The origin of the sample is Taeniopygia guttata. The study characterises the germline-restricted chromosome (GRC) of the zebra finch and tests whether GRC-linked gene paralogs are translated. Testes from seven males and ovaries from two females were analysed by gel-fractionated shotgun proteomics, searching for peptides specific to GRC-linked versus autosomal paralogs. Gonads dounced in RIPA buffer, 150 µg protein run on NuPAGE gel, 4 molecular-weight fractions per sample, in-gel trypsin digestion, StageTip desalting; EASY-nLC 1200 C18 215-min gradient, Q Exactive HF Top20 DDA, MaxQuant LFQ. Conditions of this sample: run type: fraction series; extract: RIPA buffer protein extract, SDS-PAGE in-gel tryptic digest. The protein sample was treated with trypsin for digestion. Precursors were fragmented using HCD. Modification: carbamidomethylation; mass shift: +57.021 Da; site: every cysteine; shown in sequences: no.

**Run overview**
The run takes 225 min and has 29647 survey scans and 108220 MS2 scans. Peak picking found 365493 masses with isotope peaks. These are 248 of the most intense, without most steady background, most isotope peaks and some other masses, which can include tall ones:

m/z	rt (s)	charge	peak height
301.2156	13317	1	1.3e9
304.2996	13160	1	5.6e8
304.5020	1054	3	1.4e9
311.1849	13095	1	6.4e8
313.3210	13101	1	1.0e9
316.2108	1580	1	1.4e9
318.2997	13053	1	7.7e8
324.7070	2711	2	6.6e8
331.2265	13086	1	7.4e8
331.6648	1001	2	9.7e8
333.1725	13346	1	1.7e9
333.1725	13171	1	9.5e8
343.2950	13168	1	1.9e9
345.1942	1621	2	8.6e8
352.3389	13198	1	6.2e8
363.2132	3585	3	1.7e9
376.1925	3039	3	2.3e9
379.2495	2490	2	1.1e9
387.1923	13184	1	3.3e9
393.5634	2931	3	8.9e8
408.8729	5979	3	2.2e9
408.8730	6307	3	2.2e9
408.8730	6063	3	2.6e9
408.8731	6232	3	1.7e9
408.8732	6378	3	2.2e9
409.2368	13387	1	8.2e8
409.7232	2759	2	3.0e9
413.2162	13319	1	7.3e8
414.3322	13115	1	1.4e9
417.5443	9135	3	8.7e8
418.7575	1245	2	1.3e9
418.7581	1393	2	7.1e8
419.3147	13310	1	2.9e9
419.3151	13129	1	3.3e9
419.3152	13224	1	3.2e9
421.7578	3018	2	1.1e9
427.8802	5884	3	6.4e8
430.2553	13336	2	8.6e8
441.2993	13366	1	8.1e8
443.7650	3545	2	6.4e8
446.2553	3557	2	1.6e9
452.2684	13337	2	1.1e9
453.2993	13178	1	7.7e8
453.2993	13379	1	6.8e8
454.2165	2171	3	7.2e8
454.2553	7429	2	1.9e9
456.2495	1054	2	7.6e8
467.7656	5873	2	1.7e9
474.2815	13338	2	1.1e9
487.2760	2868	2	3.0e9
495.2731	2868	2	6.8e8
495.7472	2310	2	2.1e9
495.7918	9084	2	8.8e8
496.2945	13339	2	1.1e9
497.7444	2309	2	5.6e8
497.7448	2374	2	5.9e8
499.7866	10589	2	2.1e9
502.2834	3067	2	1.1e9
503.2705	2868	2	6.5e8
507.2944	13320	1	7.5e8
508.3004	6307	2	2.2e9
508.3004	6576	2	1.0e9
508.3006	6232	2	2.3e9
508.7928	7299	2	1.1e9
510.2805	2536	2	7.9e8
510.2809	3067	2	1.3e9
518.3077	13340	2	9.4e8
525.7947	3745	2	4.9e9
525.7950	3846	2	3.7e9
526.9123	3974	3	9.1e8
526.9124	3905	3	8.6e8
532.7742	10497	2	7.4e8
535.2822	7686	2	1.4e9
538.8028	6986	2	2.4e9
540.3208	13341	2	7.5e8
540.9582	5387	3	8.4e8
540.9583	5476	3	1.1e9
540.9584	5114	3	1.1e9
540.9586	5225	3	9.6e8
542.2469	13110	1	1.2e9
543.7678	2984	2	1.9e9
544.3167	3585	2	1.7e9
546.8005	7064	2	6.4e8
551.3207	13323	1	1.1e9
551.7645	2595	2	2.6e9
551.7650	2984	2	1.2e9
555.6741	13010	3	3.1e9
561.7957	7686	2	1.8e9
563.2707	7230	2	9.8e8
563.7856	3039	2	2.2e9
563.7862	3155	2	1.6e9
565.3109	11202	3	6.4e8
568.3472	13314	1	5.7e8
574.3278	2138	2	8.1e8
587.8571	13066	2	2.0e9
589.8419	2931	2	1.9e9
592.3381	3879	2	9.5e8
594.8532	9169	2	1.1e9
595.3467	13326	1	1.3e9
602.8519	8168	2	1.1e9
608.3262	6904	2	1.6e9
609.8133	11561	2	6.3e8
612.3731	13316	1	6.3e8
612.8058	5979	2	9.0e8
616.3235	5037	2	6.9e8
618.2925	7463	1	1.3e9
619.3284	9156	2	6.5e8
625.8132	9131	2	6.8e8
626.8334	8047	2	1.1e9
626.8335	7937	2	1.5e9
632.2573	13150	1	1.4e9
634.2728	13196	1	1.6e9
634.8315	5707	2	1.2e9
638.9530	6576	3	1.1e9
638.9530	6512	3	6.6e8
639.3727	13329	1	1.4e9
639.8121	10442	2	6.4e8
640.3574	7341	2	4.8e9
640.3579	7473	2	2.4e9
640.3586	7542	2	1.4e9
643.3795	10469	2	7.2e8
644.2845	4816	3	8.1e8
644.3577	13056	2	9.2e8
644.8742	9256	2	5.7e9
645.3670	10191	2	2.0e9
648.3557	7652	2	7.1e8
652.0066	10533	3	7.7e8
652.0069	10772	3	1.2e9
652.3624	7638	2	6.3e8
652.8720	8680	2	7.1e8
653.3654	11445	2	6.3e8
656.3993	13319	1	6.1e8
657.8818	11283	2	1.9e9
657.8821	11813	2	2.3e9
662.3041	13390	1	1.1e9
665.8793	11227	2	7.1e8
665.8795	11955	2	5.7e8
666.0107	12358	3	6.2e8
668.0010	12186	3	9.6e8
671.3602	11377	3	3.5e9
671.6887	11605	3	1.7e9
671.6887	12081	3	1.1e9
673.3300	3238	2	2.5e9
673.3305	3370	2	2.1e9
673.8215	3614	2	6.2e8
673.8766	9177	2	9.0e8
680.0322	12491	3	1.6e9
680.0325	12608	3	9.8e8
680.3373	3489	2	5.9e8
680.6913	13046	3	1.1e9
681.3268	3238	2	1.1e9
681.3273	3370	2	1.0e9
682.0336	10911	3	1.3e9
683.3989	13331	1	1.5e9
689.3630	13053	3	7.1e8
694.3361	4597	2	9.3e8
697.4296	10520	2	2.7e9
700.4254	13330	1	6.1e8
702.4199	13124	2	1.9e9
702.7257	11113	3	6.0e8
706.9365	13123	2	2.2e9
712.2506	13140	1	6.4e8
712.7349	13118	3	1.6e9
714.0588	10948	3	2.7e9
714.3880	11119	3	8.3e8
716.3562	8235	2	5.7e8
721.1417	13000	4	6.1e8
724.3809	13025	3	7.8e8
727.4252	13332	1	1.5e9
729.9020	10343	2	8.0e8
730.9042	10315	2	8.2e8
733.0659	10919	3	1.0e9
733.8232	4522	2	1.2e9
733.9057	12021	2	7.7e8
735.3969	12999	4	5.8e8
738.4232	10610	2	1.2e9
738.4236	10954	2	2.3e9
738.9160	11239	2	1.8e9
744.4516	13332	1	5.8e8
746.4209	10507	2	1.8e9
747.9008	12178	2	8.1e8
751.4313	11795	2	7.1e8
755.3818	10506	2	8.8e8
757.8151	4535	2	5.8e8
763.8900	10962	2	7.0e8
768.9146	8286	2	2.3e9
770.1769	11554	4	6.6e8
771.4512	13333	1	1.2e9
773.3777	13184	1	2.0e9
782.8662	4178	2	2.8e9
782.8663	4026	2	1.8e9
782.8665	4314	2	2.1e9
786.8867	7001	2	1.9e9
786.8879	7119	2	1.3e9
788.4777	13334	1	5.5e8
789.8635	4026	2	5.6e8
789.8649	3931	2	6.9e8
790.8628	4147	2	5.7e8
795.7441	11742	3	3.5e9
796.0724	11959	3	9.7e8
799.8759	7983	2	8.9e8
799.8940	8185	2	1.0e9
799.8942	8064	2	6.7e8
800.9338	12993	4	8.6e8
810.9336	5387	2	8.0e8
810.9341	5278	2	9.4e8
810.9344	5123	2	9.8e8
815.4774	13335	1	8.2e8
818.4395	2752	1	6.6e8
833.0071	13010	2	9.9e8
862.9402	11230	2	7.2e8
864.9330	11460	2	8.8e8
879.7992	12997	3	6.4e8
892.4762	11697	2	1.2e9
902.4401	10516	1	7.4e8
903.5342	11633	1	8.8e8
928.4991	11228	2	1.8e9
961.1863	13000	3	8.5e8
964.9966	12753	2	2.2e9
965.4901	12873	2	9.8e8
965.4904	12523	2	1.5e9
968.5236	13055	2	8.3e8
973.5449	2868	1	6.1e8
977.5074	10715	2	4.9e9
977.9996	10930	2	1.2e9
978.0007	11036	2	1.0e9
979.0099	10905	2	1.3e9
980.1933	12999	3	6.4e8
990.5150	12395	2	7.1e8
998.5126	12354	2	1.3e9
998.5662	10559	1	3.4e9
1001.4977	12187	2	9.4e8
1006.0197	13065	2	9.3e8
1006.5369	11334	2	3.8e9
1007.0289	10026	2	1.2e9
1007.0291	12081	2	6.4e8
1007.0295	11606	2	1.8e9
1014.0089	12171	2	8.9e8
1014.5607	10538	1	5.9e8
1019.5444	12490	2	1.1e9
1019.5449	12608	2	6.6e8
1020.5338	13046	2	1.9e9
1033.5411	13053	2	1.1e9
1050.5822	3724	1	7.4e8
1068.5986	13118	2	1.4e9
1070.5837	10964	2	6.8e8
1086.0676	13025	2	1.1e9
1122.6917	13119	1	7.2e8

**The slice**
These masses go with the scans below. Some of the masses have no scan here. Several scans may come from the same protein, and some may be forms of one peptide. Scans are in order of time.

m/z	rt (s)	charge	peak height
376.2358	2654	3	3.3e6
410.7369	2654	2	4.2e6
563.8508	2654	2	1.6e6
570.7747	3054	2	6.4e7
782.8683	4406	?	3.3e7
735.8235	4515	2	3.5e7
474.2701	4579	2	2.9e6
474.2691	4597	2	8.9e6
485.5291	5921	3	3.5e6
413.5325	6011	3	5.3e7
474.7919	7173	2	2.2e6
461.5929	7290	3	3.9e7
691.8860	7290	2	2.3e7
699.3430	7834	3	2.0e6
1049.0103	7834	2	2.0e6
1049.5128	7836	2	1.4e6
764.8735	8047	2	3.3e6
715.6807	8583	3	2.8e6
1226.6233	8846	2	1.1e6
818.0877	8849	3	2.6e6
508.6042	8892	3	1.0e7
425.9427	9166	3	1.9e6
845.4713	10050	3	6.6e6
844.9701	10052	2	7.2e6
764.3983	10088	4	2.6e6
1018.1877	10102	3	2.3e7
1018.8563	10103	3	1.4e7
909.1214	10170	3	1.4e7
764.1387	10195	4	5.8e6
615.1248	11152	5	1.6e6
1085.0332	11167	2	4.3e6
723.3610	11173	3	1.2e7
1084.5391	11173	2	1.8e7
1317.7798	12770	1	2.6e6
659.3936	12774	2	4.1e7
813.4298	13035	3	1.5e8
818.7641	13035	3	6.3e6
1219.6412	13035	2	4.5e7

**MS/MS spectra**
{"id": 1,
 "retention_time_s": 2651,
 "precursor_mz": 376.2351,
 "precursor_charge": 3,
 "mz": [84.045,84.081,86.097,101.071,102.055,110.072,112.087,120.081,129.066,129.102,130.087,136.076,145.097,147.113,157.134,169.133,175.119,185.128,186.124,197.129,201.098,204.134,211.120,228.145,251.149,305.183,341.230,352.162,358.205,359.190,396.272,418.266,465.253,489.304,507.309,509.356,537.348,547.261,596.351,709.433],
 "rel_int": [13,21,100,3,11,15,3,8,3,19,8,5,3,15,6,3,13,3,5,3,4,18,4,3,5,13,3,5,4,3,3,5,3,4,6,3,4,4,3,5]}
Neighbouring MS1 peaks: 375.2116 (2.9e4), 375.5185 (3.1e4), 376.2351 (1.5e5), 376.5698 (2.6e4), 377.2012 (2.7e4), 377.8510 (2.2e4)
Assigned peaks: 147.113 = y1, 204.134 = y2, 305.183 = y3, 418.266 = y4, 489.304 = y5, 507.309 = y10^2, 185.128 = b2, 341.230 = b3, 537.348 = b5, 709.433 = b7, 129.102 = y1-18, 130.087 = y1-17, 186.124 = y2-18, 157.134 = a2, 509.356 = a5, 169.133 = internal PV-28, 197.129 = internal PV, 228.145 = internal AR, 84.081 = K-17 immonium, 86.097 = L/I immonium, 112.087 = R-17 immonium
Top hit: IARPVTALTGK
Confidence in the match: 0.99
Could also be: none in contention
From: Proteoglycan 4 (PRG4, A0A674HB08)

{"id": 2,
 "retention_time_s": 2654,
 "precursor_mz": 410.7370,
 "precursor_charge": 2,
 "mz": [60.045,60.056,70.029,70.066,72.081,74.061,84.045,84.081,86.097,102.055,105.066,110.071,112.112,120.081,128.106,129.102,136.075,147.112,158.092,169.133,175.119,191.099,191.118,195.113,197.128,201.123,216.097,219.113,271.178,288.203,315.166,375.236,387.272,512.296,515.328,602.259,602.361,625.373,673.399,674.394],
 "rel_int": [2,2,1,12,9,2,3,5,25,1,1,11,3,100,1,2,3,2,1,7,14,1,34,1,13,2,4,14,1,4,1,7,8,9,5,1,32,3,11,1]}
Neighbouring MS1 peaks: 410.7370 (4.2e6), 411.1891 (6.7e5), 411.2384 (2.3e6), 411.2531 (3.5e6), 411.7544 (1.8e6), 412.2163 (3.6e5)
Assigned peaks: 175.119 = y1, 288.203 = y2, 387.272 = y3, 515.328 = y4, 602.361 = y5, 673.399 = y6, 219.113 = b2, 158.092 = y1-17, 271.178 = y2-17, 191.118 = a2, 216.097 = internal SQ, 315.166 = internal SQV, 60.045 = S immonium, 72.081 = V immonium, 84.045 = Q-17 immonium, 86.097 = L/I immonium, 120.081 = F immonium
Top hit: FASQVLR
Confidence in the match: 0.99
Could also be: none in contention
From: Cytochrome b-c1 complex subunit 8 (LOC100231893, H0YPJ5)

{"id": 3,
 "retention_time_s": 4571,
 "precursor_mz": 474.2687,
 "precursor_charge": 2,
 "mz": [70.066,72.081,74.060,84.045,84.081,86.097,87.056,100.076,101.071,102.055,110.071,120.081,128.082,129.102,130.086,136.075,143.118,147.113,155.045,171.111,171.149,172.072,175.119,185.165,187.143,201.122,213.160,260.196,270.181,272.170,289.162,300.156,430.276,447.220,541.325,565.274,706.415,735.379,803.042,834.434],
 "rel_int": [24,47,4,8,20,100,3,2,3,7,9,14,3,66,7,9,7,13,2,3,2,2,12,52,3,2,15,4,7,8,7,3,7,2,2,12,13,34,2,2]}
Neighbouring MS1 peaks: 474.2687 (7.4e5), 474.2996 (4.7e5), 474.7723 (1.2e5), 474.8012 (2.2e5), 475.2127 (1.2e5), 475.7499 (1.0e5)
Assigned peaks: 175.119 = y1, 289.162 = y2, 565.274 = y4, 735.379 = y6, 213.160 = b2, 270.181 = b3, 185.165 = a2, 143.118 = internal GI-28, 171.111 = internal GI, 447.220 = internal GIFE, 72.081 = V immonium, 84.045 = E-18 immonium, 86.097 = L/I immonium, 87.056 = N immonium, 102.055 = E immonium, 120.081 = F immonium
Top hit: LVGIFENR
Confidence in the match: 0.98
Could also be: none in contention
From: diphosphoinositol-polyphosphate diphosphatase (NUDT3, A0A674HHC5)

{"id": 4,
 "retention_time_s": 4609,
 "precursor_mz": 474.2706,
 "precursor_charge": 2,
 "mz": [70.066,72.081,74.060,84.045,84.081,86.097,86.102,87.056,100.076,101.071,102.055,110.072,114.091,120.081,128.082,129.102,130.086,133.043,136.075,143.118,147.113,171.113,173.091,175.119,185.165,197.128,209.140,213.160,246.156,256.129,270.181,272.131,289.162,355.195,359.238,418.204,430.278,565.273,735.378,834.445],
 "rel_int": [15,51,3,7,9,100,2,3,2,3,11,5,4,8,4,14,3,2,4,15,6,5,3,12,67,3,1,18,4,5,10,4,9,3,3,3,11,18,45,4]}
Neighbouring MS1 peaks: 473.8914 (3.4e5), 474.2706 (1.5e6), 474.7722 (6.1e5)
The same precursor as scan 3. Recurring here: scan 3's b2, b3, y1, y2, y4 and y6.
Assigned peaks: 175.119 = y1, 289.162 = y2, 418.204 = y3, 565.273 = y4, 735.378 = y6, 834.445 = y7, 213.160 = b2, 270.181 = b3, 185.165 = a2, 143.118 = internal GI-28, 171.113 = internal GI, 72.081 = V immonium, 84.045 = E-18 immonium, 86.097 = L/I immonium, 87.056 = N immonium, 102.055 = E immonium, 120.081 = F immonium
Top hit: LVGIFENR
Confidence in the match: 0.99
Could also be: none in contention
From: diphosphoinositol-polyphosphate diphosphatase (NUDT3, A0A674HHC5)

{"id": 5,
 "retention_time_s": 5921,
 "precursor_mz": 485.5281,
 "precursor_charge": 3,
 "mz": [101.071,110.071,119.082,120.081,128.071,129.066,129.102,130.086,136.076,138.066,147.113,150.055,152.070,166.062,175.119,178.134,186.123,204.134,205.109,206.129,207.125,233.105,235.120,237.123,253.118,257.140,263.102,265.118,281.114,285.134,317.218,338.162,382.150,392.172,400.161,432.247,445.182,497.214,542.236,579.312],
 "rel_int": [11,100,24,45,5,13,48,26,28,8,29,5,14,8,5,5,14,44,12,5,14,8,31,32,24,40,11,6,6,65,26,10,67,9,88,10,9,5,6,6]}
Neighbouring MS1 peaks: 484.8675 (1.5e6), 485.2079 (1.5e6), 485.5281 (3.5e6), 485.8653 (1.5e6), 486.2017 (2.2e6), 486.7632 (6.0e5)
Assigned peaks: none
Top hit: unassigned

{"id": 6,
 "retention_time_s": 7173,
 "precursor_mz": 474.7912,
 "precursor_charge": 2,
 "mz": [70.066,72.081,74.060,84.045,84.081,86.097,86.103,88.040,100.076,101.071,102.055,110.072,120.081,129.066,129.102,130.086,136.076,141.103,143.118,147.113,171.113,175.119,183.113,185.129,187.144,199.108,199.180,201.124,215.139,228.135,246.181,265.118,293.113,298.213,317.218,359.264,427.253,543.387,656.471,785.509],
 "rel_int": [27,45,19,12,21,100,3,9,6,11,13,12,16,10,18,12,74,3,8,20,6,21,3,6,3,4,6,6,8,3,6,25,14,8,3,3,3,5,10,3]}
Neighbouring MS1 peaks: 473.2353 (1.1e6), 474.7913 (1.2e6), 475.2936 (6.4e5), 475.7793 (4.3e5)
Assigned peaks: 147.113 = y1, 246.181 = y2, 359.264 = y3, 543.387 = y5, 656.471 = y6, 785.509 = y7, 293.113 = b2, 129.102 = y1-18, 130.086 = y1-17, 265.118 = a2, 185.129 = internal LA, 298.213 = internal LAL, 427.253 = internal ELAL, 72.081 = V immonium, 84.045 = E-18 immonium, 84.081 = K-17 immonium, 86.097 = L/I immonium, 102.055 = E immonium, 136.076 = Y immonium
Top hit: YELALIVK
Confidence in the match: 0.99
Could also be: none in contention
From: Small ribosomal subunit protein bS6m (B5FYX3)

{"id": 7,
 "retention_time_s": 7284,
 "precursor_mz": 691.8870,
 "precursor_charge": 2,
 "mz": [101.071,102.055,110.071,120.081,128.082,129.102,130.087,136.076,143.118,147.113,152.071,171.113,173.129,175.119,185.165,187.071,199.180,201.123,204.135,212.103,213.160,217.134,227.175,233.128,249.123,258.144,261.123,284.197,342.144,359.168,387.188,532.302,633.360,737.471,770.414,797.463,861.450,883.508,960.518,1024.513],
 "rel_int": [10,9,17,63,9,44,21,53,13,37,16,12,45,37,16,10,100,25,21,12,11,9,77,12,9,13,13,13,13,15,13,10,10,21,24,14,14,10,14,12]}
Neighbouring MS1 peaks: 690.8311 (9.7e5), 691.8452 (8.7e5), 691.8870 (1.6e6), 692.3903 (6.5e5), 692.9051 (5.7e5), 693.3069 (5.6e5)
Assigned peaks: 147.113 = y1, 532.302 = y5, 633.360 = y6, 770.414 = y7, 883.508 = y8, 201.123 = b2, 258.144 = b3, 387.188 = b4, 129.102 = y1-18, 130.087 = y1-17, 173.129 = a2, 102.055 = E immonium, 110.071 = H immonium
Top hit: SLGELIHTLNSAK
Confidence in the match: 0.99
Could also be: none in contention
From: Triosephosphate isomerase (B5G2F2)

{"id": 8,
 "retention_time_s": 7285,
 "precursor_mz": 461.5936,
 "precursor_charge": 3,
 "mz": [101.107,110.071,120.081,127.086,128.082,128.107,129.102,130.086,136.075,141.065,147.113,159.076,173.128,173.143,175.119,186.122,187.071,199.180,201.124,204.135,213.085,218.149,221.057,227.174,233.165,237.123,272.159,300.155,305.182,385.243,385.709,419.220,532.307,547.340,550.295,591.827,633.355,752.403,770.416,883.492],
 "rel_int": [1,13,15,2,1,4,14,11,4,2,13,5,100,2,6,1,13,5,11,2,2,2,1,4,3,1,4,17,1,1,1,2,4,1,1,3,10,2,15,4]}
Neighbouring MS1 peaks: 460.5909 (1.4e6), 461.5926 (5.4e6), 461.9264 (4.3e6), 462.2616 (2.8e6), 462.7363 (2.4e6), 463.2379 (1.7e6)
Same neutral mass as scan 7, at another charge and at about the same time. Shared peaks include scan 7's b2, y1, y5, y6, y7 and y8.
Assigned peaks: 147.113 = y1, 218.149 = y2, 305.182 = y3, 419.220 = y4, 532.307 = y5, 633.355 = y6, 770.416 = y7, 385.709 = y7^2, 883.492 = y8, 591.827 = y11^2, 201.124 = b2, 129.102 = y1-18, 130.086 = y1-17, 752.403 = y7-18, 173.128 = a2, 141.065 = internal SA-18, 159.076 = internal SA, 187.071 = internal GE, 199.180 = internal LI-28, 227.174 = internal LI, 300.155 = internal LGE, 101.107 = K immonium, 110.071 = H immonium
Top hit: SLGELIHTLNSAK
Confidence in the match: 0.99
Could also be: none in contention
From: Triosephosphate isomerase (B5G2F2)

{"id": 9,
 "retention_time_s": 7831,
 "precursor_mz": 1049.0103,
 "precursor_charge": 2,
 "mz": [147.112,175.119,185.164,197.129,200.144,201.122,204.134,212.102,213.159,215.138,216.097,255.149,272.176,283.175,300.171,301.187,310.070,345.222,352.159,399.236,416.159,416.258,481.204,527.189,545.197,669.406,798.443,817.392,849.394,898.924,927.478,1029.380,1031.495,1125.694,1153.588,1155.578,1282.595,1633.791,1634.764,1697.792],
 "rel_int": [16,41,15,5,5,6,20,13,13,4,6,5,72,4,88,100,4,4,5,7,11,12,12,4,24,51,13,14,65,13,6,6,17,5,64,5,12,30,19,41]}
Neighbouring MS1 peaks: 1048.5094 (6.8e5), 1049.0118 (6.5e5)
Assigned peaks: 175.119 = y1, 345.222 = y3, 416.258 = y4, 669.406 = y7, 798.443 = y8, 927.478 = y9, 1153.588 = y11, 1697.792 = y17, 849.394 = y17^2, 898.924 = y18^2, 300.171 = b2, 399.236 = b3, 817.392 = y17-64^2, 272.176 = a2, 185.164 = internal IV-28, 197.129 = internal VP, 212.102 = internal PGG, 213.159 = internal IV, 416.159 = internal PGGGM[Oxidation], 545.197 = internal PGGGM[Oxidation]E
Top hit: WIVPGGGM[Oxidation]EPEEEPGVAAVR at M+1
Confidence in the match: 0.70
Could also be: WIVP[Oxidation]GGGMEPEEEPGVAAVR at M+1, 0.15
Localization is not certain.
From: diphosphoinositol-polyphosphate diphosphatase (NUDT3, A0A674HHC5)

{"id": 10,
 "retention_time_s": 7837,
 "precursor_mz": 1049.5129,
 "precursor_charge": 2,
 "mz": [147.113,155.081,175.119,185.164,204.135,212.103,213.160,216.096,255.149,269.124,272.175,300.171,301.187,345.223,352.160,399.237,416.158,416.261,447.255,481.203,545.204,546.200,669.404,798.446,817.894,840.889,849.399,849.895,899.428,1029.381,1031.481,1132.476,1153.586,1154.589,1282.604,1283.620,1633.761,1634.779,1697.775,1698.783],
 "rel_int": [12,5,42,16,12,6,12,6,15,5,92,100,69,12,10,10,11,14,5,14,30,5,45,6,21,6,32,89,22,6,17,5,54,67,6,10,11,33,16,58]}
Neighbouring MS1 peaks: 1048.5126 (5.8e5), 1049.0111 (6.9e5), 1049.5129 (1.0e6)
Assigned peaks: 175.119 = y1, 345.223 = y3, 416.261 = y4, 669.404 = y7, 798.446 = y8, 1153.586 = y11, 1697.775 = y17, 849.399 = y17^2, 300.171 = b2, 399.237 = b3, 840.889 = y17-17^2, 272.175 = a2, 155.081 = internal PG, 185.164 = internal IV-28, 212.103 = internal PGG, 213.160 = internal IV, 269.124 = internal PGGG, 416.158 = internal PGGGM[Oxidation], 545.204 = internal PGGGM[Oxidation]E, 849.895 = y17^2 iso1, 1154.589 = y11 iso1, 1698.783 = y17 iso1
Top hit: WIVPGGGM[Oxidation]EPEEEPGVAAVR at M+2
Confidence in the match: 0.75
Could also be: WIVP[Oxidation]GGGMEPEEEPGVAAVR at M+2, 0.15
Localization is not certain.
From: diphosphoinositol-polyphosphate diphosphatase (NUDT3, A0A674HHC5)

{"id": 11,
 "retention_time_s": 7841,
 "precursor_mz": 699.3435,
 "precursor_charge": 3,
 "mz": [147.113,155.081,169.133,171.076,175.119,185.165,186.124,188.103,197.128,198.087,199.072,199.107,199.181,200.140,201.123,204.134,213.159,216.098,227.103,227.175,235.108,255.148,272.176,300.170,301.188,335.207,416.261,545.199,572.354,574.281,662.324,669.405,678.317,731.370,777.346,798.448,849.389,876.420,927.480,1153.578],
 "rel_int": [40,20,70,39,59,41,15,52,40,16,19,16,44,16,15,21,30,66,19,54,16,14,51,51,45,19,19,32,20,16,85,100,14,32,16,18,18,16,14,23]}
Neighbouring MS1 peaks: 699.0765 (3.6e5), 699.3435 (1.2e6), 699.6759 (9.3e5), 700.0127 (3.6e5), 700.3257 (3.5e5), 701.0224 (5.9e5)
Assigned peaks: 175.119 = y1, 416.261 = y4, 572.354 = y6, 669.405 = y7, 335.207 = y7^2, 798.448 = y8, 927.480 = y9, 1153.578 = y11, 849.389 = y17^2, 300.170 = b2, 272.176 = a2, 545.199 = internal PGGGM[Oxidation]E
Top hit: WIVPGGGM[Oxidation]EPEEEPGVAAVR
Confidence in the match: 0.90
Could also be: none in contention
From: diphosphoinositol-polyphosphate diphosphatase (NUDT3, A0A674HHC5)

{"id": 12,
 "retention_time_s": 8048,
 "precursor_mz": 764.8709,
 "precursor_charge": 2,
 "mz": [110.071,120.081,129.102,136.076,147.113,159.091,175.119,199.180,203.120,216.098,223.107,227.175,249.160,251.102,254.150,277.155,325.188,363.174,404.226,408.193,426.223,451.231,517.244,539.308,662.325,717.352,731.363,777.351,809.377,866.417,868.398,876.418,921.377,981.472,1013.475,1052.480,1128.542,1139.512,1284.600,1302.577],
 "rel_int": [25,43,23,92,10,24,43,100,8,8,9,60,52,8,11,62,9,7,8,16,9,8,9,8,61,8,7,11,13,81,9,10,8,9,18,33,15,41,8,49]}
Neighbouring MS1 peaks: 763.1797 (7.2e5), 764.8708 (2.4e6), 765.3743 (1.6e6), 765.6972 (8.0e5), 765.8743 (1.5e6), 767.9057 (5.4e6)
Assigned peaks: 175.119 = y1, 451.231 = y3, 809.377 = y6, 1052.480 = y8, 1139.512 = y9, 1302.577 = y10, 227.175 = b2, 199.180 = a2, 223.107 = internal YS-28, 249.160 = internal IY-28, 251.102 = internal YS, 277.155 = internal IY, 120.081 = F immonium, 136.076 = Y immonium, 159.091 = W immonium
Top hit: LIYSWGTQEFER
Confidence in the match: 0.99
Could also be: none in contention
From: Cytochrome b-c1 complex subunit 8 (LOC100231893, H0YPJ5)

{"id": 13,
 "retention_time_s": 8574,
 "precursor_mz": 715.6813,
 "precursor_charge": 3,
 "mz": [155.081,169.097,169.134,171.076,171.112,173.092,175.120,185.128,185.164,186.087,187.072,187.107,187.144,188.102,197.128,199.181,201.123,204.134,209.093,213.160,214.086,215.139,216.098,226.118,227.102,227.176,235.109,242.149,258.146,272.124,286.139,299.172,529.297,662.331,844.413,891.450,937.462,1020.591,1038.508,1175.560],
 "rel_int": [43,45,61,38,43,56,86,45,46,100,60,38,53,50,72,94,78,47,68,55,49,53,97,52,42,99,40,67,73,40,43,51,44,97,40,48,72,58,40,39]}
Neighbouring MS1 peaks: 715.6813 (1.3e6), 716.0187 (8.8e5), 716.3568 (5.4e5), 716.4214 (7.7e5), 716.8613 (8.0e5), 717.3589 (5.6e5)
Assigned peaks: 529.297 = y5, 891.450 = y8, 1038.508 = y9, 844.413 = y15^2, 937.462 = y17^2, 272.124 = b3, 258.146 = y2-18
Top hit: GDVGEGDLVQHFSQFGPVEK
Confidence in the match: 0.90
Could also be: none in contention
From: Heterogeneous nuclear ribonucleoprotein A0 (LOC100226815, A0A674GY67)

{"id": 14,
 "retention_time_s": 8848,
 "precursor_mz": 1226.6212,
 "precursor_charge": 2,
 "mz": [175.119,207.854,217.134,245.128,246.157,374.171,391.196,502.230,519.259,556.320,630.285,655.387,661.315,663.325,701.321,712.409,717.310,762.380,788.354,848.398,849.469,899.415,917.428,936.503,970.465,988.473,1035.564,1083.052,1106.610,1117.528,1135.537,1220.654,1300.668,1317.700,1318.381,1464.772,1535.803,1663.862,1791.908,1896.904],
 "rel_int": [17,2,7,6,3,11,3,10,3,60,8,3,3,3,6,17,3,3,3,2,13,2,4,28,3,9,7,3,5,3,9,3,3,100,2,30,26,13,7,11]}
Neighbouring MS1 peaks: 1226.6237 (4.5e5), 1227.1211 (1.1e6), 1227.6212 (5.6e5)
Assigned peaks: 175.119 = y1, 246.157 = y2, 556.320 = y5, 655.387 = y6, 712.409 = y7, 849.469 = y8, 936.503 = y9, 1035.564 = y10, 1106.610 = y11, 1220.654 = y12, 1317.700 = y13, 1464.772 = y14, 1535.803 = y15, 1663.862 = y16, 1791.908 = y17, 1083.052 = y20^2, 661.315 = b6, 917.428 = b8, 988.473 = b9, 1135.537 = b10, 899.415 = b17^2, 1896.904 = b18, 1300.668 = y13-17, 970.465 = b9-18, 1117.528 = b10-18, 217.134 = internal PF-28, 245.128 = internal PF, 374.171 = internal PFE, 502.230 = internal PFEQ, 630.285 = internal PFEQQ, 701.321 = internal PFEQQA
Top hit: SLSPFEQQAFPNAVSHGVPNVAR
Confidence in the match: 0.99
Could also be: none in contention
From: Cytochrome b-c1 complex subunit 8 (LOC100231893, H0YPJ5)

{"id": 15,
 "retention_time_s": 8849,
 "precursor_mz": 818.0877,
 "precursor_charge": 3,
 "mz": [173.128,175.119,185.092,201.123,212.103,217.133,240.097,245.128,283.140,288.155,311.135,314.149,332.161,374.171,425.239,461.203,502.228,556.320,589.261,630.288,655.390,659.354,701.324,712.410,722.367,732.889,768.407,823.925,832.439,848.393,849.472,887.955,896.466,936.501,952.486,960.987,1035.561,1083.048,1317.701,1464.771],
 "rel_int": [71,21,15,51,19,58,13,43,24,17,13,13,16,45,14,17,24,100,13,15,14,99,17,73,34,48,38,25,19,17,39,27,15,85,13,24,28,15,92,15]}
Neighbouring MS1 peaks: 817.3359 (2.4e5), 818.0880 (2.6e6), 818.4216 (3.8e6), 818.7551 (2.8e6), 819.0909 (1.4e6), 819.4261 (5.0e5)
Same neutral mass as scan 14, in a different charge state and at about the same time. Recurring here: scan 14's y6, y7, y8, y9, y10, y13, y14 and y20^2.
Assigned peaks: 175.119 = y1, 556.320 = y5, 655.390 = y6, 712.410 = y7, 849.472 = y8, 425.239 = y8^2, 936.501 = y9, 1035.561 = y10, 1317.701 = y13, 659.354 = y13^2, 1464.771 = y14, 732.889 = y14^2, 768.407 = y15^2, 832.439 = y16^2, 896.466 = y17^2, 960.987 = y18^2, 1083.048 = y20^2, 722.367 = y20^3, 201.123 = b2, 288.155 = b3, 823.925 = y16-17^2, 887.955 = y17-17^2, 173.128 = a2, 185.092 = internal SP, 212.103 = internal PN, 217.133 = internal PF-28, 245.128 = internal PF, 283.140 = internal PNA, 314.149 = internal SPF-18, 332.161 = internal SPF, 374.171 = internal PFE, 461.203 = internal SPFE, 502.228 = internal PFEQ, 630.288 = internal PFEQQ, 701.324 = internal PFEQQA
Top hit: SLSPFEQQAFPNAVSHGVPNVAR
Confidence in the match: 0.99
Could also be: none in contention
From: Cytochrome b-c1 complex subunit 8 (LOC100231893, H0YPJ5)

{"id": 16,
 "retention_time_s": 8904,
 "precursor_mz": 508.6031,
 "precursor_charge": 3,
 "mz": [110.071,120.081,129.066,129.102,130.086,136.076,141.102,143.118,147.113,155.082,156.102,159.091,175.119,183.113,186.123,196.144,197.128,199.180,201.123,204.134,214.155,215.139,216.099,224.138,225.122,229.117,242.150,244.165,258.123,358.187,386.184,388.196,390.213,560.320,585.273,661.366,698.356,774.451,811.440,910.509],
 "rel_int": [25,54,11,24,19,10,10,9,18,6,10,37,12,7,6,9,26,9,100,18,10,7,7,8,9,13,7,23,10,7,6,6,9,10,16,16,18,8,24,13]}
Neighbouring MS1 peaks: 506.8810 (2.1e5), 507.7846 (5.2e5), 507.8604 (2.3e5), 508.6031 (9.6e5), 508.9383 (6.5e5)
Assigned peaks: 175.119 = y1, 585.273 = y5, 698.356 = y6, 811.440 = y7, 910.509 = y8, 229.117 = b2, 201.123 = a2, 242.150 = internal IGA, 386.184 = internal GAAW, 110.071 = H immonium, 159.091 = W immonium
Top hit: DIGAAWVILGHSER
Confidence in the match: 0.90
Could also be: none in contention
From: Triosephosphate isomerase (B5G2F2)

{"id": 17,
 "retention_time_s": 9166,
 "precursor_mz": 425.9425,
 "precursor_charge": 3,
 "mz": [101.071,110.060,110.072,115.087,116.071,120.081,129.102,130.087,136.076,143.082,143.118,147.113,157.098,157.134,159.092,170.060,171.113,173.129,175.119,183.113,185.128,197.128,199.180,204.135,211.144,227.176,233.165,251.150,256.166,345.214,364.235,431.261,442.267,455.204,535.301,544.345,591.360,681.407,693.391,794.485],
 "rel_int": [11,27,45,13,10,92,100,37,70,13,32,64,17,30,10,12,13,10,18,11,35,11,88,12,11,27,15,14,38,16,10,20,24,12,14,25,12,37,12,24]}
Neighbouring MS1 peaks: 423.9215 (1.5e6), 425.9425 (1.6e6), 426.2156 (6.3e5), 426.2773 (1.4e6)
Assigned peaks: 147.113 = y1, 431.261 = y4, 544.345 = y5, 681.407 = y6, 794.485 = y7, 227.176 = b2, 129.102 = y1-18, 130.087 = y1-17, 199.180 = a2, 256.166 = internal IAA, 364.235 = internal ILH, 110.072 = H immonium
Top hit: IIAAILHLGNLK
Confidence in the match: 0.50
Could also be: ILAAILHLGNLK, 0.50
Leucine and isoleucine cannot be told apart here.
From: Myosin VB (A0A674HG95)

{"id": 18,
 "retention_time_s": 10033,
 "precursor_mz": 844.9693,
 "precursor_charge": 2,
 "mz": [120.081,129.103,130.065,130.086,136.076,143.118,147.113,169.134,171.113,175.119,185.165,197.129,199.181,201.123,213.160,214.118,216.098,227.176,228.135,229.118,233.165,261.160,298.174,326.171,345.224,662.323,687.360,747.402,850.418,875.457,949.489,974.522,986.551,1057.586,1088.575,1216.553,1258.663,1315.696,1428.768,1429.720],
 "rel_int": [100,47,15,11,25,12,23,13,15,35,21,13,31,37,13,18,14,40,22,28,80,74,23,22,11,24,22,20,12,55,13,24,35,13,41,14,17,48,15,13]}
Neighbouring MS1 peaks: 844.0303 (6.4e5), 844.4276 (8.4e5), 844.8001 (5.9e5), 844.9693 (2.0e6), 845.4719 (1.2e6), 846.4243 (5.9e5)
Assigned peaks: 175.119 = y1, 345.224 = y3, 747.402 = y7, 875.457 = y8, 974.522 = y9, 1088.575 = y10, 1258.663 = y12, 1315.696 = y13, 1428.768 = y14, 261.160 = b2, 233.165 = a2, 143.118 = internal IG-28, 171.113 = internal IG, 214.118 = internal NV, 228.135 = internal LN, 120.081 = F immonium
Top hit: LFIGGLNVQTTEAGLR
Confidence in the match: 0.99
Could also be: none in contention
From: Heterogeneous nuclear ribonucleoprotein A0 (LOC100226815, A0A674GY67)

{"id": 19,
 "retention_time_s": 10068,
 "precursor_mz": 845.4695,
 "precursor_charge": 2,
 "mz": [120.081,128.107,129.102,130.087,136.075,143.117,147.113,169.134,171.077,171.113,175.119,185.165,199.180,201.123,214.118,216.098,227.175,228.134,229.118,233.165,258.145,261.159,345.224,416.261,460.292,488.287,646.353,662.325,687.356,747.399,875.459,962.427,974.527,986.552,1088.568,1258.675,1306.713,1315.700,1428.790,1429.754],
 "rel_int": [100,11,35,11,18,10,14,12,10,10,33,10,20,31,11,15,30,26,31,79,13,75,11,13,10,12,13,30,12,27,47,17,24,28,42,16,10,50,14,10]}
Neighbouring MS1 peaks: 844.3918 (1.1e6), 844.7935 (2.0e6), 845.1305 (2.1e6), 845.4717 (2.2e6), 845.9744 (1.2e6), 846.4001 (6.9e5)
Assigned peaks: 175.119 = y1, 345.224 = y3, 416.261 = y4, 646.353 = y6, 747.399 = y7, 875.459 = y8, 974.527 = y9, 1088.568 = y10, 1258.675 = y12, 1315.700 = y13, 1428.790 = y14, 261.159 = b2, 488.287 = b5, 233.165 = a2, 460.292 = a5, 143.117 = internal IG-28, 171.113 = internal IG, 214.118 = internal NV, 228.134 = internal LN, 120.081 = F immonium
Top hit: LFIGGLNVQTTEAGLR at M+1
Confidence in the match: 0.99
Could also be: none in contention
From: Heterogeneous nuclear ribonucleoprotein A0 (LOC100226815, A0A674GY67)

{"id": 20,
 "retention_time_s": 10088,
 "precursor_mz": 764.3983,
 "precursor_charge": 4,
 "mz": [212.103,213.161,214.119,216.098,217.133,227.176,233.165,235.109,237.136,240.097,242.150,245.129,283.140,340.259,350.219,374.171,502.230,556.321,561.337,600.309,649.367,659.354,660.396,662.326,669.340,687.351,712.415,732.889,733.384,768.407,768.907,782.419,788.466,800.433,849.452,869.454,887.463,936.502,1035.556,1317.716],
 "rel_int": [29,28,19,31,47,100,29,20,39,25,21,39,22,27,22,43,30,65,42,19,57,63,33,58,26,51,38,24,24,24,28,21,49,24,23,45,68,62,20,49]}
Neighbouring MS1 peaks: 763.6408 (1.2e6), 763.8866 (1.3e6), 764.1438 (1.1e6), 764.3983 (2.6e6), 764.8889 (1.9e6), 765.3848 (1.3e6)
Assigned peaks: 556.321 = y5, 712.415 = y7, 936.502 = y9, 1035.556 = y10, 1317.716 = y13, 659.354 = y13^2, 732.889 = y14^2, 768.407 = y15^2, 237.136 = b2, 350.219 = b3, 600.309 = b5, 687.351 = b6, 800.433 = b7, 887.463 = b8, 669.340 = b6-18, 782.419 = b7-18, 869.454 = b8-18, 212.103 = internal PN, 213.161 = internal VI, 214.119 = internal NV, 217.133 = internal PF-28, 245.129 = internal PF, 283.140 = internal PNA, 374.171 = internal PFE, 502.230 = internal PFEQ, 733.384 = y14^2 iso1, 768.907 = y15^2 iso1
Top hit: HVISYSLSPFEQQAFPNAVSHGVPNVAR at M+3
Confidence in the match: 0.95
Could also be: none in contention
From: Cytochrome b-c1 complex subunit 8 (LOC100231893, H0YPJ5)

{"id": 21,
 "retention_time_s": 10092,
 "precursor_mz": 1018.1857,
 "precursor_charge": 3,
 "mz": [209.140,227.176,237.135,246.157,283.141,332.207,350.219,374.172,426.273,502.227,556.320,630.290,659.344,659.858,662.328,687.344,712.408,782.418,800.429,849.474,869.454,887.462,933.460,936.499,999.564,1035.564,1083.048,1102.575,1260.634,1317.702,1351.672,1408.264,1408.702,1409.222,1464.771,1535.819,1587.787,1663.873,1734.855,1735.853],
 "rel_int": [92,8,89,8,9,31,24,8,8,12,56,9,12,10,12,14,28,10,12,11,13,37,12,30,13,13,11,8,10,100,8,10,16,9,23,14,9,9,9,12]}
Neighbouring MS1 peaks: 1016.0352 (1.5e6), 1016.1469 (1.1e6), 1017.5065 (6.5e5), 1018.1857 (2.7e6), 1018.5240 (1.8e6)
Assigned peaks: 246.157 = y2, 556.320 = y5, 712.408 = y7, 849.474 = y8, 936.499 = y9, 1035.564 = y10, 1317.702 = y13, 659.344 = y13^2, 1464.771 = y14, 1535.819 = y15, 1663.873 = y16, 1083.048 = y20^2, 1351.672 = y25^2, 237.135 = b2, 350.219 = b3, 687.344 = b6, 800.429 = b7, 887.462 = b8, 1260.634 = b11, 1587.787 = b14, 1734.855 = b15, 332.207 = b3-18, 782.418 = b7-18, 869.454 = b8-18, 209.140 = a2, 283.141 = internal PNA, 374.172 = internal PFE, 502.227 = internal PFEQ, 630.290 = internal PFEQQ, 1735.853 = b15 iso1
Top hit: HVISYSLSPFEQQAFPNAVSHGVPNVAR at M+1
Confidence in the match: 0.99
Could also be: none in contention
From: Cytochrome b-c1 complex subunit 8 (LOC100231893, H0YPJ5)

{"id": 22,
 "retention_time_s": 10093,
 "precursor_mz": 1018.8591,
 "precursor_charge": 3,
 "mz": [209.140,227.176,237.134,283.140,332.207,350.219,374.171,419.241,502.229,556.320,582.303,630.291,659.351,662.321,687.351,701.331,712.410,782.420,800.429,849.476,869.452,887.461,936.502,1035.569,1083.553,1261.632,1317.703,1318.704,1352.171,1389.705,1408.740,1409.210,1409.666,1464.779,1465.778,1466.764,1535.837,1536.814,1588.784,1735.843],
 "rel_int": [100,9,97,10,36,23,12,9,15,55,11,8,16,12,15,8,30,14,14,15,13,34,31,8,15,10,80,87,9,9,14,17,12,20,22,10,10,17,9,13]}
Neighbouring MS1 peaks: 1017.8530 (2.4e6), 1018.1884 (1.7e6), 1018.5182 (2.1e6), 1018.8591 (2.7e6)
Assigned peaks: 556.320 = y5, 712.410 = y7, 849.476 = y8, 936.502 = y9, 1035.569 = y10, 1317.703 = y13, 659.351 = y13^2, 1464.779 = y14, 1535.837 = y15, 1083.553 = y20^2, 1352.171 = y25^2, 237.134 = b2, 350.219 = b3, 687.351 = b6, 800.429 = b7, 887.461 = b8, 1588.784 = b14, 1735.843 = b15, 332.207 = b3-18, 419.241 = b4-18, 582.303 = b5-18, 782.420 = b7-18, 869.452 = b8-18, 209.140 = a2, 283.140 = internal PNA, 374.171 = internal PFE, 1318.704 = y13 iso1, 1465.778 = y14 iso1
Top hit: HVISYSLSPFEQ[Deamidated]QAFPNAVSHGVPNVAR at M+2
Confidence in the match: 0.40
Could also be: HVISYSLSPFEQQ[Deamidated]AFPNAVSHGVPNVAR at M+2, 0.30; HVISYSLSPFEQQAFPNAVSHGVPNVAR at M+3, 0.15
The 1 Da shift has two readings: isotope or deamidation.
From: Cytochrome b-c1 complex subunit 8 (LOC100231893, H0YPJ5)

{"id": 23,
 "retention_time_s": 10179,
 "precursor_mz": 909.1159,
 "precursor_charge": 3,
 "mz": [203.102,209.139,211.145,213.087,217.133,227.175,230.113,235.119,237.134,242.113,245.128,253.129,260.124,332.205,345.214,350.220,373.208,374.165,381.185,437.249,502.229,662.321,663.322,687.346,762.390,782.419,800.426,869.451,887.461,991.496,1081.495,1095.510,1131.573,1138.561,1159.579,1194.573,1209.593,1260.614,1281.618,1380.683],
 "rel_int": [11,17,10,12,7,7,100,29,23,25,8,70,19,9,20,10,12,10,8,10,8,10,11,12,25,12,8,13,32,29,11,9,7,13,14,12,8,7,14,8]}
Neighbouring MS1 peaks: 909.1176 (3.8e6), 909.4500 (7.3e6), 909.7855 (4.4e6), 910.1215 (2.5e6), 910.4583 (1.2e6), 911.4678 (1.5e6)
Assigned peaks: 230.113 = y2, 991.496 = y10, 1138.561 = y11, 1209.593 = y12, 237.134 = b2, 350.220 = b3, 437.249 = b4, 687.346 = b6, 800.426 = b7, 887.461 = b8, 1131.573 = b10, 1260.614 = b11, 213.087 = y2-17, 762.390 = y8-18, 332.205 = b3-18, 782.419 = b7-18, 869.451 = b8-18, 209.139 = a2, 217.133 = internal PF-28, 245.128 = internal PF, 381.185 = internal VSHG, 502.229 = internal PFEQ
Top hit: HVISYSLSPFEQQAFPNAVSHGVPN
Confidence in the match: 0.99
Could also be: none in contention
From: Cytochrome b-c1 complex subunit 8 (LOC100231893, H0YPJ5)

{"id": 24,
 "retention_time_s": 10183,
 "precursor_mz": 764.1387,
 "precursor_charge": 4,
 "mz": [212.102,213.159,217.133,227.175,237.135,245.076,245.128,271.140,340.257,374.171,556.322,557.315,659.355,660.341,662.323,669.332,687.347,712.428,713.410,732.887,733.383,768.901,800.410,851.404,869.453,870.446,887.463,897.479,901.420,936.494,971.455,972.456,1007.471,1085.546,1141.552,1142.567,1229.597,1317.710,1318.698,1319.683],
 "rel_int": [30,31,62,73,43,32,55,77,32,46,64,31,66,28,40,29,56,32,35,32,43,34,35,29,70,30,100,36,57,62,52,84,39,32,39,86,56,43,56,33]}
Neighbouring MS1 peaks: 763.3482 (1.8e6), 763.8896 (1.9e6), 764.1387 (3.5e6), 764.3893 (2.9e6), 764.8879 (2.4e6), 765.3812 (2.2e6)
Assigned peaks: 556.322 = y5, 936.494 = y9, 1317.710 = y13, 659.355 = y13^2, 732.887 = y14^2, 237.135 = b2, 687.347 = b6, 887.463 = b8, 669.332 = b6-18, 869.453 = b8-18, 374.171 = internal PFE, 733.383 = y14^2 iso1
Top hit: HVISYSLSPFEQQAFPNAVSHGVPNVAR at M+2
Confidence in the match: 0.30
Could also be: HVISYSLSPFEQQ[Deamidated]AFPNAVSHGVPNVAR at M+1, 0.20; HVISYSLSPFEQ[Deamidated]QAFPNAVSHGVPNVAR at M+1, 0.20; HVISYSLSPFEQQAFPN[Deamidated]AVSHGVPNVAR at M+1, 0.15
The 1 Da shift has two readings: isotope or deamidation.
From: Cytochrome b-c1 complex subunit 8 (LOC100231893, H0YPJ5)

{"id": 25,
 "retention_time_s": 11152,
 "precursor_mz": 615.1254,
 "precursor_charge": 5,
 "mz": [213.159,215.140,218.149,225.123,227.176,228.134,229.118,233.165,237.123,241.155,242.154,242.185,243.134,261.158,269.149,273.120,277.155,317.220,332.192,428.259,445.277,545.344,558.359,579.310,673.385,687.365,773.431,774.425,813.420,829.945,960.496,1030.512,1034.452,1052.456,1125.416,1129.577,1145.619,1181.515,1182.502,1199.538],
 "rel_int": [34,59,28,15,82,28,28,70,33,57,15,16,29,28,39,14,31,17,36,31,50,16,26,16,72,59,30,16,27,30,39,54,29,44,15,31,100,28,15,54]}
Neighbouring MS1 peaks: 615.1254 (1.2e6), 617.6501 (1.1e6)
Assigned peaks: 218.149 = y2, 332.192 = y3, 445.277 = y4, 558.359 = y5, 673.385 = y6, 1145.619 = y10, 829.945 = y16^2, 243.134 = b2, 1052.456 = b10, 1199.538 = b11, 225.123 = b2-18, 1034.452 = b10-18, 1181.515 = b11-18, 1182.502 = b11-17, 215.140 = a2, 213.159 = internal LV, 227.176 = internal II, 228.134 = internal IN, 229.118 = internal DI, 233.165 = internal FL-28, 242.185 = internal LK, 261.158 = internal FL, 273.120 = internal GGAS
Top hit: ELASQHDVDGFLVGGASLKPEFVDIINAK at M+2
Confidence in the match: 0.90
Could also be: none in contention
From: Triosephosphate isomerase (B5G2F2)

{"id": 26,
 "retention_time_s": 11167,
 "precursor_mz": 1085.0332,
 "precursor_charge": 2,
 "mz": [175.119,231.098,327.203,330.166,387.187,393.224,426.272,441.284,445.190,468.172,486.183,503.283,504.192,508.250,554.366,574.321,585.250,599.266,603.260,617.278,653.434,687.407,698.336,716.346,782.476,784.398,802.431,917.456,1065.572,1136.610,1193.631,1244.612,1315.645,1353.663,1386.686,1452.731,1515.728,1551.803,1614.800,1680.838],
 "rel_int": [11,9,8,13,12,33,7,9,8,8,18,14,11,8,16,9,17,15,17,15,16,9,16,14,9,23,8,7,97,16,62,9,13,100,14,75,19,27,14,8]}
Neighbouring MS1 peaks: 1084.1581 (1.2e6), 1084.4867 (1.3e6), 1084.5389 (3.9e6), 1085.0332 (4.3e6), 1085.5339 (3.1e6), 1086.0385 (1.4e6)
Assigned peaks: 175.119 = y1, 393.224 = y3, 508.250 = y4, 784.398 = y6, 1065.572 = y9, 1136.610 = y10, 1193.631 = y11, 1353.663 = y12, 1452.731 = y13, 1551.803 = y14, 1680.838 = y15, 387.187 = b4, 617.278 = b6, 716.346 = b7, 599.266 = b6-18, 698.336 = b7-18, 231.098 = internal TE, 330.166 = internal TEV, 445.190 = internal DTEV
Top hit: LSADTEVVCGAPAIYLDFAR at M+1
Confidence in the match: 0.99
Could also be: none in contention
From: Triosephosphate isomerase (B5G2F2)

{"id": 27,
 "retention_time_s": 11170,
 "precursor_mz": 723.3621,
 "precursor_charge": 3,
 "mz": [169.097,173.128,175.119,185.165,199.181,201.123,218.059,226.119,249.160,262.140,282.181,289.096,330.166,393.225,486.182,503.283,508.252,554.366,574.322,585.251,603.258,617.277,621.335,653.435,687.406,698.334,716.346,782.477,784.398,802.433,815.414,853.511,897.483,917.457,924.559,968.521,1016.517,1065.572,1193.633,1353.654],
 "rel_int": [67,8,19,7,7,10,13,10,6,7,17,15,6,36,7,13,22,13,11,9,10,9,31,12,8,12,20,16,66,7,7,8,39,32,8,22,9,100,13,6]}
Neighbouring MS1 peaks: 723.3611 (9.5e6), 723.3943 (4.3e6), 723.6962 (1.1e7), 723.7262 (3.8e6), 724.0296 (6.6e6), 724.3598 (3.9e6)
Assigned peaks: 175.119 = y1, 393.225 = y3, 508.252 = y4, 621.335 = y5, 784.398 = y6, 897.483 = y7, 968.521 = y8, 1065.572 = y9, 1193.633 = y11, 1353.654 = y12, 201.123 = b2, 617.277 = b6, 716.346 = b7, 815.414 = b8, 698.334 = b7-18, 173.128 = a2, 169.097 = internal AP, 218.059 = internal CG, 226.119 = internal GAP, 282.181 = internal PAI, 289.096 = internal CGA, 330.166 = internal TEV
Top hit: LSADTEVVCGAPAIYLDFAR
Confidence in the match: 0.99
Could also be: none in contention
From: Triosephosphate isomerase (B5G2F2)

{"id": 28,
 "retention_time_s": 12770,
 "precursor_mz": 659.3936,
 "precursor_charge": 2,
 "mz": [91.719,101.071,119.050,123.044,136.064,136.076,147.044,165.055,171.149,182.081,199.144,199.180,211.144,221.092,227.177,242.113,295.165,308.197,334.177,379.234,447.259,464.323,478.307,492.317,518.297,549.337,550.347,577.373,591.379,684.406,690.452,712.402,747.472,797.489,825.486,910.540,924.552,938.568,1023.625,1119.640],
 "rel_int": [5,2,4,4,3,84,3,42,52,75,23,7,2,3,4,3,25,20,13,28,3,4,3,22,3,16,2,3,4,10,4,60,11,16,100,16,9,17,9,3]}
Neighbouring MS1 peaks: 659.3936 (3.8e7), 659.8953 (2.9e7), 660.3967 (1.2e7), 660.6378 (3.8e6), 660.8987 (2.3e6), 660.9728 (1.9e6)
Assigned peaks: 182.081 = y1, 295.165 = y2, 1119.640 = y10, 199.144 = b2, 577.373 = b6, 690.452 = b7, 747.472 = b8, 910.540 = b9, 1023.625 = b10, 171.149 = a2, 199.180 = internal LI-28, 211.144 = internal PL, 221.092 = internal GY, 227.177 = internal LI, 308.197 = internal PPL, 334.177 = internal LGY, 379.234 = internal PPLA, 447.259 = internal LGYL, 492.317 = internal PPLAL, 549.337 = internal PPLALG, 136.076 = Y immonium
Top hit: VVPPLALGYLIY
Confidence in the match: 0.99
Could also be: none in contention
From: Cytochrome b-c1 complex subunit 8 (LOC100231893, H0YPJ5)

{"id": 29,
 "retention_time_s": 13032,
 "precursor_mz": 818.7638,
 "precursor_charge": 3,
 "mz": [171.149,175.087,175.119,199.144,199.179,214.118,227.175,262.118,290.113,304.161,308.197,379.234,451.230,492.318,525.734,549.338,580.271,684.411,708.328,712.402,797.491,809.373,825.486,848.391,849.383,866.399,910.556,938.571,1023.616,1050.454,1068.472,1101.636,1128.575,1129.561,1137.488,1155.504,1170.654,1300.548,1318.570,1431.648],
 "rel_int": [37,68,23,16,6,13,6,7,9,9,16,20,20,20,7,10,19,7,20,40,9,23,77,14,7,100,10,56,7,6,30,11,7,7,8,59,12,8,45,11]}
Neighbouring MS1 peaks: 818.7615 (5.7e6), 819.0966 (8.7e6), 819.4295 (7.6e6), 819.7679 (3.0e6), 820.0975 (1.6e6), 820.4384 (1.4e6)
Against scan 12, the neutral mass is about 925.54 Da heavier. Recurring here: scan 12's y1, y3 and y6.
Assigned peaks: 175.119 = y1, 304.161 = y2, 451.230 = y3, 580.271 = y4, 708.328 = y5, 809.373 = y6, 866.399 = y7, 1068.472 = y8, 1155.504 = y9, 1318.570 = y10, 1431.648 = y11, 1128.575 = y19^2, 199.144 = b2, 1023.616 = b10, 848.391 = y7-18, 849.383 = y7-17, 1050.454 = y8-18, 525.734 = y8-18^2, 1137.488 = y9-18, 1300.548 = y10-18, 171.149 = a2, 199.179 = internal LI-28, 227.175 = internal LI, 262.118 = internal SW[Oxidation]-28, 290.113 = internal SW[Oxidation], 308.197 = internal PPL, 379.234 = internal PPLA, 492.318 = internal PPLAL, 549.338 = internal PPLALG
Top hit: VVPPLALGYLIYSW[Oxidation]GTQEFER
Confidence in the match: 0.90
Could also be: none in contention
From: Cytochrome b-c1 complex subunit 8 (LOC100231893, H0YPJ5)

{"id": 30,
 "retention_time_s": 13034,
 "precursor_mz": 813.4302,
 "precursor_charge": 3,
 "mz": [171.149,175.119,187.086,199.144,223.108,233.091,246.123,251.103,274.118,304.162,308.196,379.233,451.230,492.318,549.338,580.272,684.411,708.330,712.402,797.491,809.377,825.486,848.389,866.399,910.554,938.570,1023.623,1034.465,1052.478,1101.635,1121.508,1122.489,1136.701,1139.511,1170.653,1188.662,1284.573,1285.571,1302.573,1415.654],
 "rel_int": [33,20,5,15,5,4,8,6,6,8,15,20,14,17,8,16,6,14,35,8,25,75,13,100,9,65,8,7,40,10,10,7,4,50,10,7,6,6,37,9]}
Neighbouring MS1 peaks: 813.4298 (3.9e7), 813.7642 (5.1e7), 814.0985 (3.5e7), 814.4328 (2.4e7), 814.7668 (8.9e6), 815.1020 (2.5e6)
Against scan 29, this peptide measures about 16.00 Da lighter. Shared peaks include scan 29's b10, y1, y2, y3, y4, y5, y6 and y7. Shifted by that mass: that scan's y8 to 1052.478, y9 to 1139.511, y10 to 1302.573, y11 to 1415.654.
Assigned peaks: 175.119 = y1, 304.162 = y2, 451.230 = y3, 580.272 = y4, 708.330 = y5, 809.377 = y6, 866.399 = y7, 1052.478 = y8, 1139.511 = y9, 1302.573 = y10, 1415.654 = y11, 199.144 = b2, 1023.623 = b10, 1136.701 = b11, 848.389 = y7-18, 1034.465 = y8-18, 1121.508 = y9-18, 1122.489 = y9-17, 1284.573 = y10-18, 171.149 = a2, 223.108 = internal YS-28, 233.091 = internal YS-18, 246.123 = internal SW-28, 251.103 = internal YS, 274.118 = internal SW, 308.196 = internal PPL, 379.233 = internal PPLA, 492.318 = internal PPLAL, 549.338 = internal PPLALG, 1285.571 = y10-18 iso1
Top hit: VVPPLALGYLIYSWGTQEFER
Confidence in the match: 0.99
Could also be: none in contention
From: Cytochrome b-c1 complex subunit 8 (LOC100231893, H0YPJ5)

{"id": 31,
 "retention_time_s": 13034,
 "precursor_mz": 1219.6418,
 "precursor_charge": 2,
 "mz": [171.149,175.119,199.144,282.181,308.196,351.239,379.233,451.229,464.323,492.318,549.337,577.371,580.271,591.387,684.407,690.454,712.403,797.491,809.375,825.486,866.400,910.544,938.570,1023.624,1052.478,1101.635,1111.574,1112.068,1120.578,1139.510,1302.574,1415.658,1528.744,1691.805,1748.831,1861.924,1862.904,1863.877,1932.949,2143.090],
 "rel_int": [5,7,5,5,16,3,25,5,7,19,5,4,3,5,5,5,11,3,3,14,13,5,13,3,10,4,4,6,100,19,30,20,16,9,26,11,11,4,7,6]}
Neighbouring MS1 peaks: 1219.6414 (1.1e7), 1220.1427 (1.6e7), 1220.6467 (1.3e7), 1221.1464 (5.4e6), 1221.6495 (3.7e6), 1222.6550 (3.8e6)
Same neutral mass as scan 30, in a different charge state and at about the same time. Recurring here: scan 30's y3, y4, y6, y7, y8, y9, y10 and y11.
Assigned peaks: 175.119 = y1, 451.229 = y3, 580.271 = y4, 809.375 = y6, 866.400 = y7, 1052.478 = y8, 1139.510 = y9, 1302.574 = y10, 1415.658 = y11, 1528.744 = y12, 1691.805 = y13, 1748.831 = y14, 1861.924 = y15, 1932.949 = y16, 2143.090 = y18, 1120.578 = y19^2, 199.144 = b2, 577.371 = b6, 690.454 = b7, 910.544 = b9, 1023.624 = b10, 1111.574 = y19-18^2, 1112.068 = y19-17^2, 171.149 = a2, 282.181 = internal PLA, 308.196 = internal PPL, 379.233 = internal PPLA, 492.318 = internal PPLAL, 549.337 = internal PPLALG
Top hit: VVPPLALGYLIYSWGTQEFER
Confidence in the match: 0.99
Could also be: none in contention
From: Cytochrome b-c1 complex subunit 8 (LOC100231893, H0YPJ5)

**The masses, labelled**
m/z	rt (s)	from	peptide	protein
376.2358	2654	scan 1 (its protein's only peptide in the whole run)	IARPVTALTGK	PRG4 (rests on one peptide)
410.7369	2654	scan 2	FASQVLR	Cytochrome b-c1 complex subunit 8 (H0YPJ5)
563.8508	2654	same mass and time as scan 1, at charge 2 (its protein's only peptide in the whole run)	IARPVTALTGK	PRG4 (rests on one peptide)
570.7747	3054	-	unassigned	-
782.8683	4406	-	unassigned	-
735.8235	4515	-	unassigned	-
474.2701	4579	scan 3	LVGIFENR	NUDT3
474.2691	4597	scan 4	LVGIFENR	NUDT3
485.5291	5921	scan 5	unassigned	-
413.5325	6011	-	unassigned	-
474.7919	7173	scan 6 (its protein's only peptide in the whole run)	YELALIVK	Small ribosomal subunit protein bS6m (B5FYX3) (rests on one peptide)
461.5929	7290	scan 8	SLGELIHTLNSAK	Triosephosphate isomerase (B5G2F2)
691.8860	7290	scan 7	SLGELIHTLNSAK	Triosephosphate isomerase (B5G2F2)
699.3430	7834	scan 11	WIVPGGGM[Oxidation]EPEEEPGVAAVR	NUDT3
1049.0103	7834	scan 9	WIVPGGGM[Oxidation]EPEEEPGVAAVR at M+1 (site uncertain)	NUDT3
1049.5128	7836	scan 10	WIVPGGGM[Oxidation]EPEEEPGVAAVR at M+2 (site uncertain)	NUDT3
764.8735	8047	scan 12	LIYSWGTQEFER	Cytochrome b-c1 complex subunit 8 (H0YPJ5)
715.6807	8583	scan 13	GDVGEGDLVQHFSQFGPVEK	Heterogeneous nuclear ribonucleoprotein A0 (A0A674GY67)
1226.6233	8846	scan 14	SLSPFEQQAFPNAVSHGVPNVAR	Cytochrome b-c1 complex subunit 8 (H0YPJ5)
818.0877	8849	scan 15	SLSPFEQQAFPNAVSHGVPNVAR	Cytochrome b-c1 complex subunit 8 (H0YPJ5)
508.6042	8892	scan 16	DIGAAWVILGHSER	Triosephosphate isomerase (B5G2F2)
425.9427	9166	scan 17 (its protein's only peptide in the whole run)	IIAAILHLGNLK (I or L uncertain)	Myosin VB (A0A674HG95) (rests on one peptide)
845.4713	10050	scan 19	LFIGGLNVQTTEAGLR at M+1	Heterogeneous nuclear ribonucleoprotein A0 (A0A674GY67)
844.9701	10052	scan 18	LFIGGLNVQTTEAGLR	Heterogeneous nuclear ribonucleoprotein A0 (A0A674GY67)
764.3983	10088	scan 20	HVISYSLSPFEQQAFPNAVSHGVPNVAR at M+3	Cytochrome b-c1 complex subunit 8 (H0YPJ5)
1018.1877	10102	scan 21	HVISYSLSPFEQQAFPNAVSHGVPNVAR at M+1	Cytochrome b-c1 complex subunit 8 (H0YPJ5)
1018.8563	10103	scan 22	HVISYSLSPFEQ[Deamidated]QAFPNAVSHGVPNVAR at M+2 (uncertain)	Cytochrome b-c1 complex subunit 8 (H0YPJ5)
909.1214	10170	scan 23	HVISYSLSPFEQQAFPNAVSHGVPN	Cytochrome b-c1 complex subunit 8 (H0YPJ5)
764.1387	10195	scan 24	HVISYSLSPFEQQAFPNAVSHGVPNVAR at M+2 (uncertain)	Cytochrome b-c1 complex subunit 8 (H0YPJ5)
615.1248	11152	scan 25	ELASQHDVDGFLVGGASLKPEFVDIINAK at M+2	Triosephosphate isomerase (B5G2F2)
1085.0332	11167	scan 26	LSADTEVVCGAPAIYLDFAR at M+1	Triosephosphate isomerase (B5G2F2)
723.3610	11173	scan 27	LSADTEVVCGAPAIYLDFAR	Triosephosphate isomerase (B5G2F2)
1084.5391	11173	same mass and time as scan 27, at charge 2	LSADTEVVCGAPAIYLDFAR	Triosephosphate isomerase (B5G2F2)
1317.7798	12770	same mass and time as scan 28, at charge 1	VVPPLALGYLIY	Cytochrome b-c1 complex subunit 8 (H0YPJ5)
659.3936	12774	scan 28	VVPPLALGYLIY	Cytochrome b-c1 complex subunit 8 (H0YPJ5)
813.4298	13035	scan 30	VVPPLALGYLIYSWGTQEFER	Cytochrome b-c1 complex subunit 8 (H0YPJ5)
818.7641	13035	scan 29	VVPPLALGYLIYSW[Oxidation]GTQEFER	Cytochrome b-c1 complex subunit 8 (H0YPJ5)
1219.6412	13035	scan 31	VVPPLALGYLIYSWGTQEFER	Cytochrome b-c1 complex subunit 8 (H0YPJ5)

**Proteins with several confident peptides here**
- Scans 2, 12, 14, 15, 20, 21, 22, 23, 24, 28, 29, 30 and 31: 7 peptides of Cytochrome b-c1 complex subunit 8 (LOC100231893, H0YPJ5). These scans cover residues 13-40 and 42-69 of its 82 residues.
- Scans 3, 4, 9, 10 and 11: 2 peptides of diphosphoinositol-polyphosphate diphosphatase (NUDT3, A0A674HHC5). These scans cover residues 46-65 and 80-87 of its 169 residues.
- Scans 7, 8, 16, 25, 26 and 27: 4 peptides of Triosephosphate isomerase (B5G2F2). These scans cover residues 20-52, 85-98 and 219-247 of its 248 residues.
- Scans 13, 18 and 19: 2 peptides of Heterogeneous nuclear ribonucleoprotein A0 (LOC100226815, A0A674GY67). These scans cover residues 9-24 and 107-126 of its 860 residues.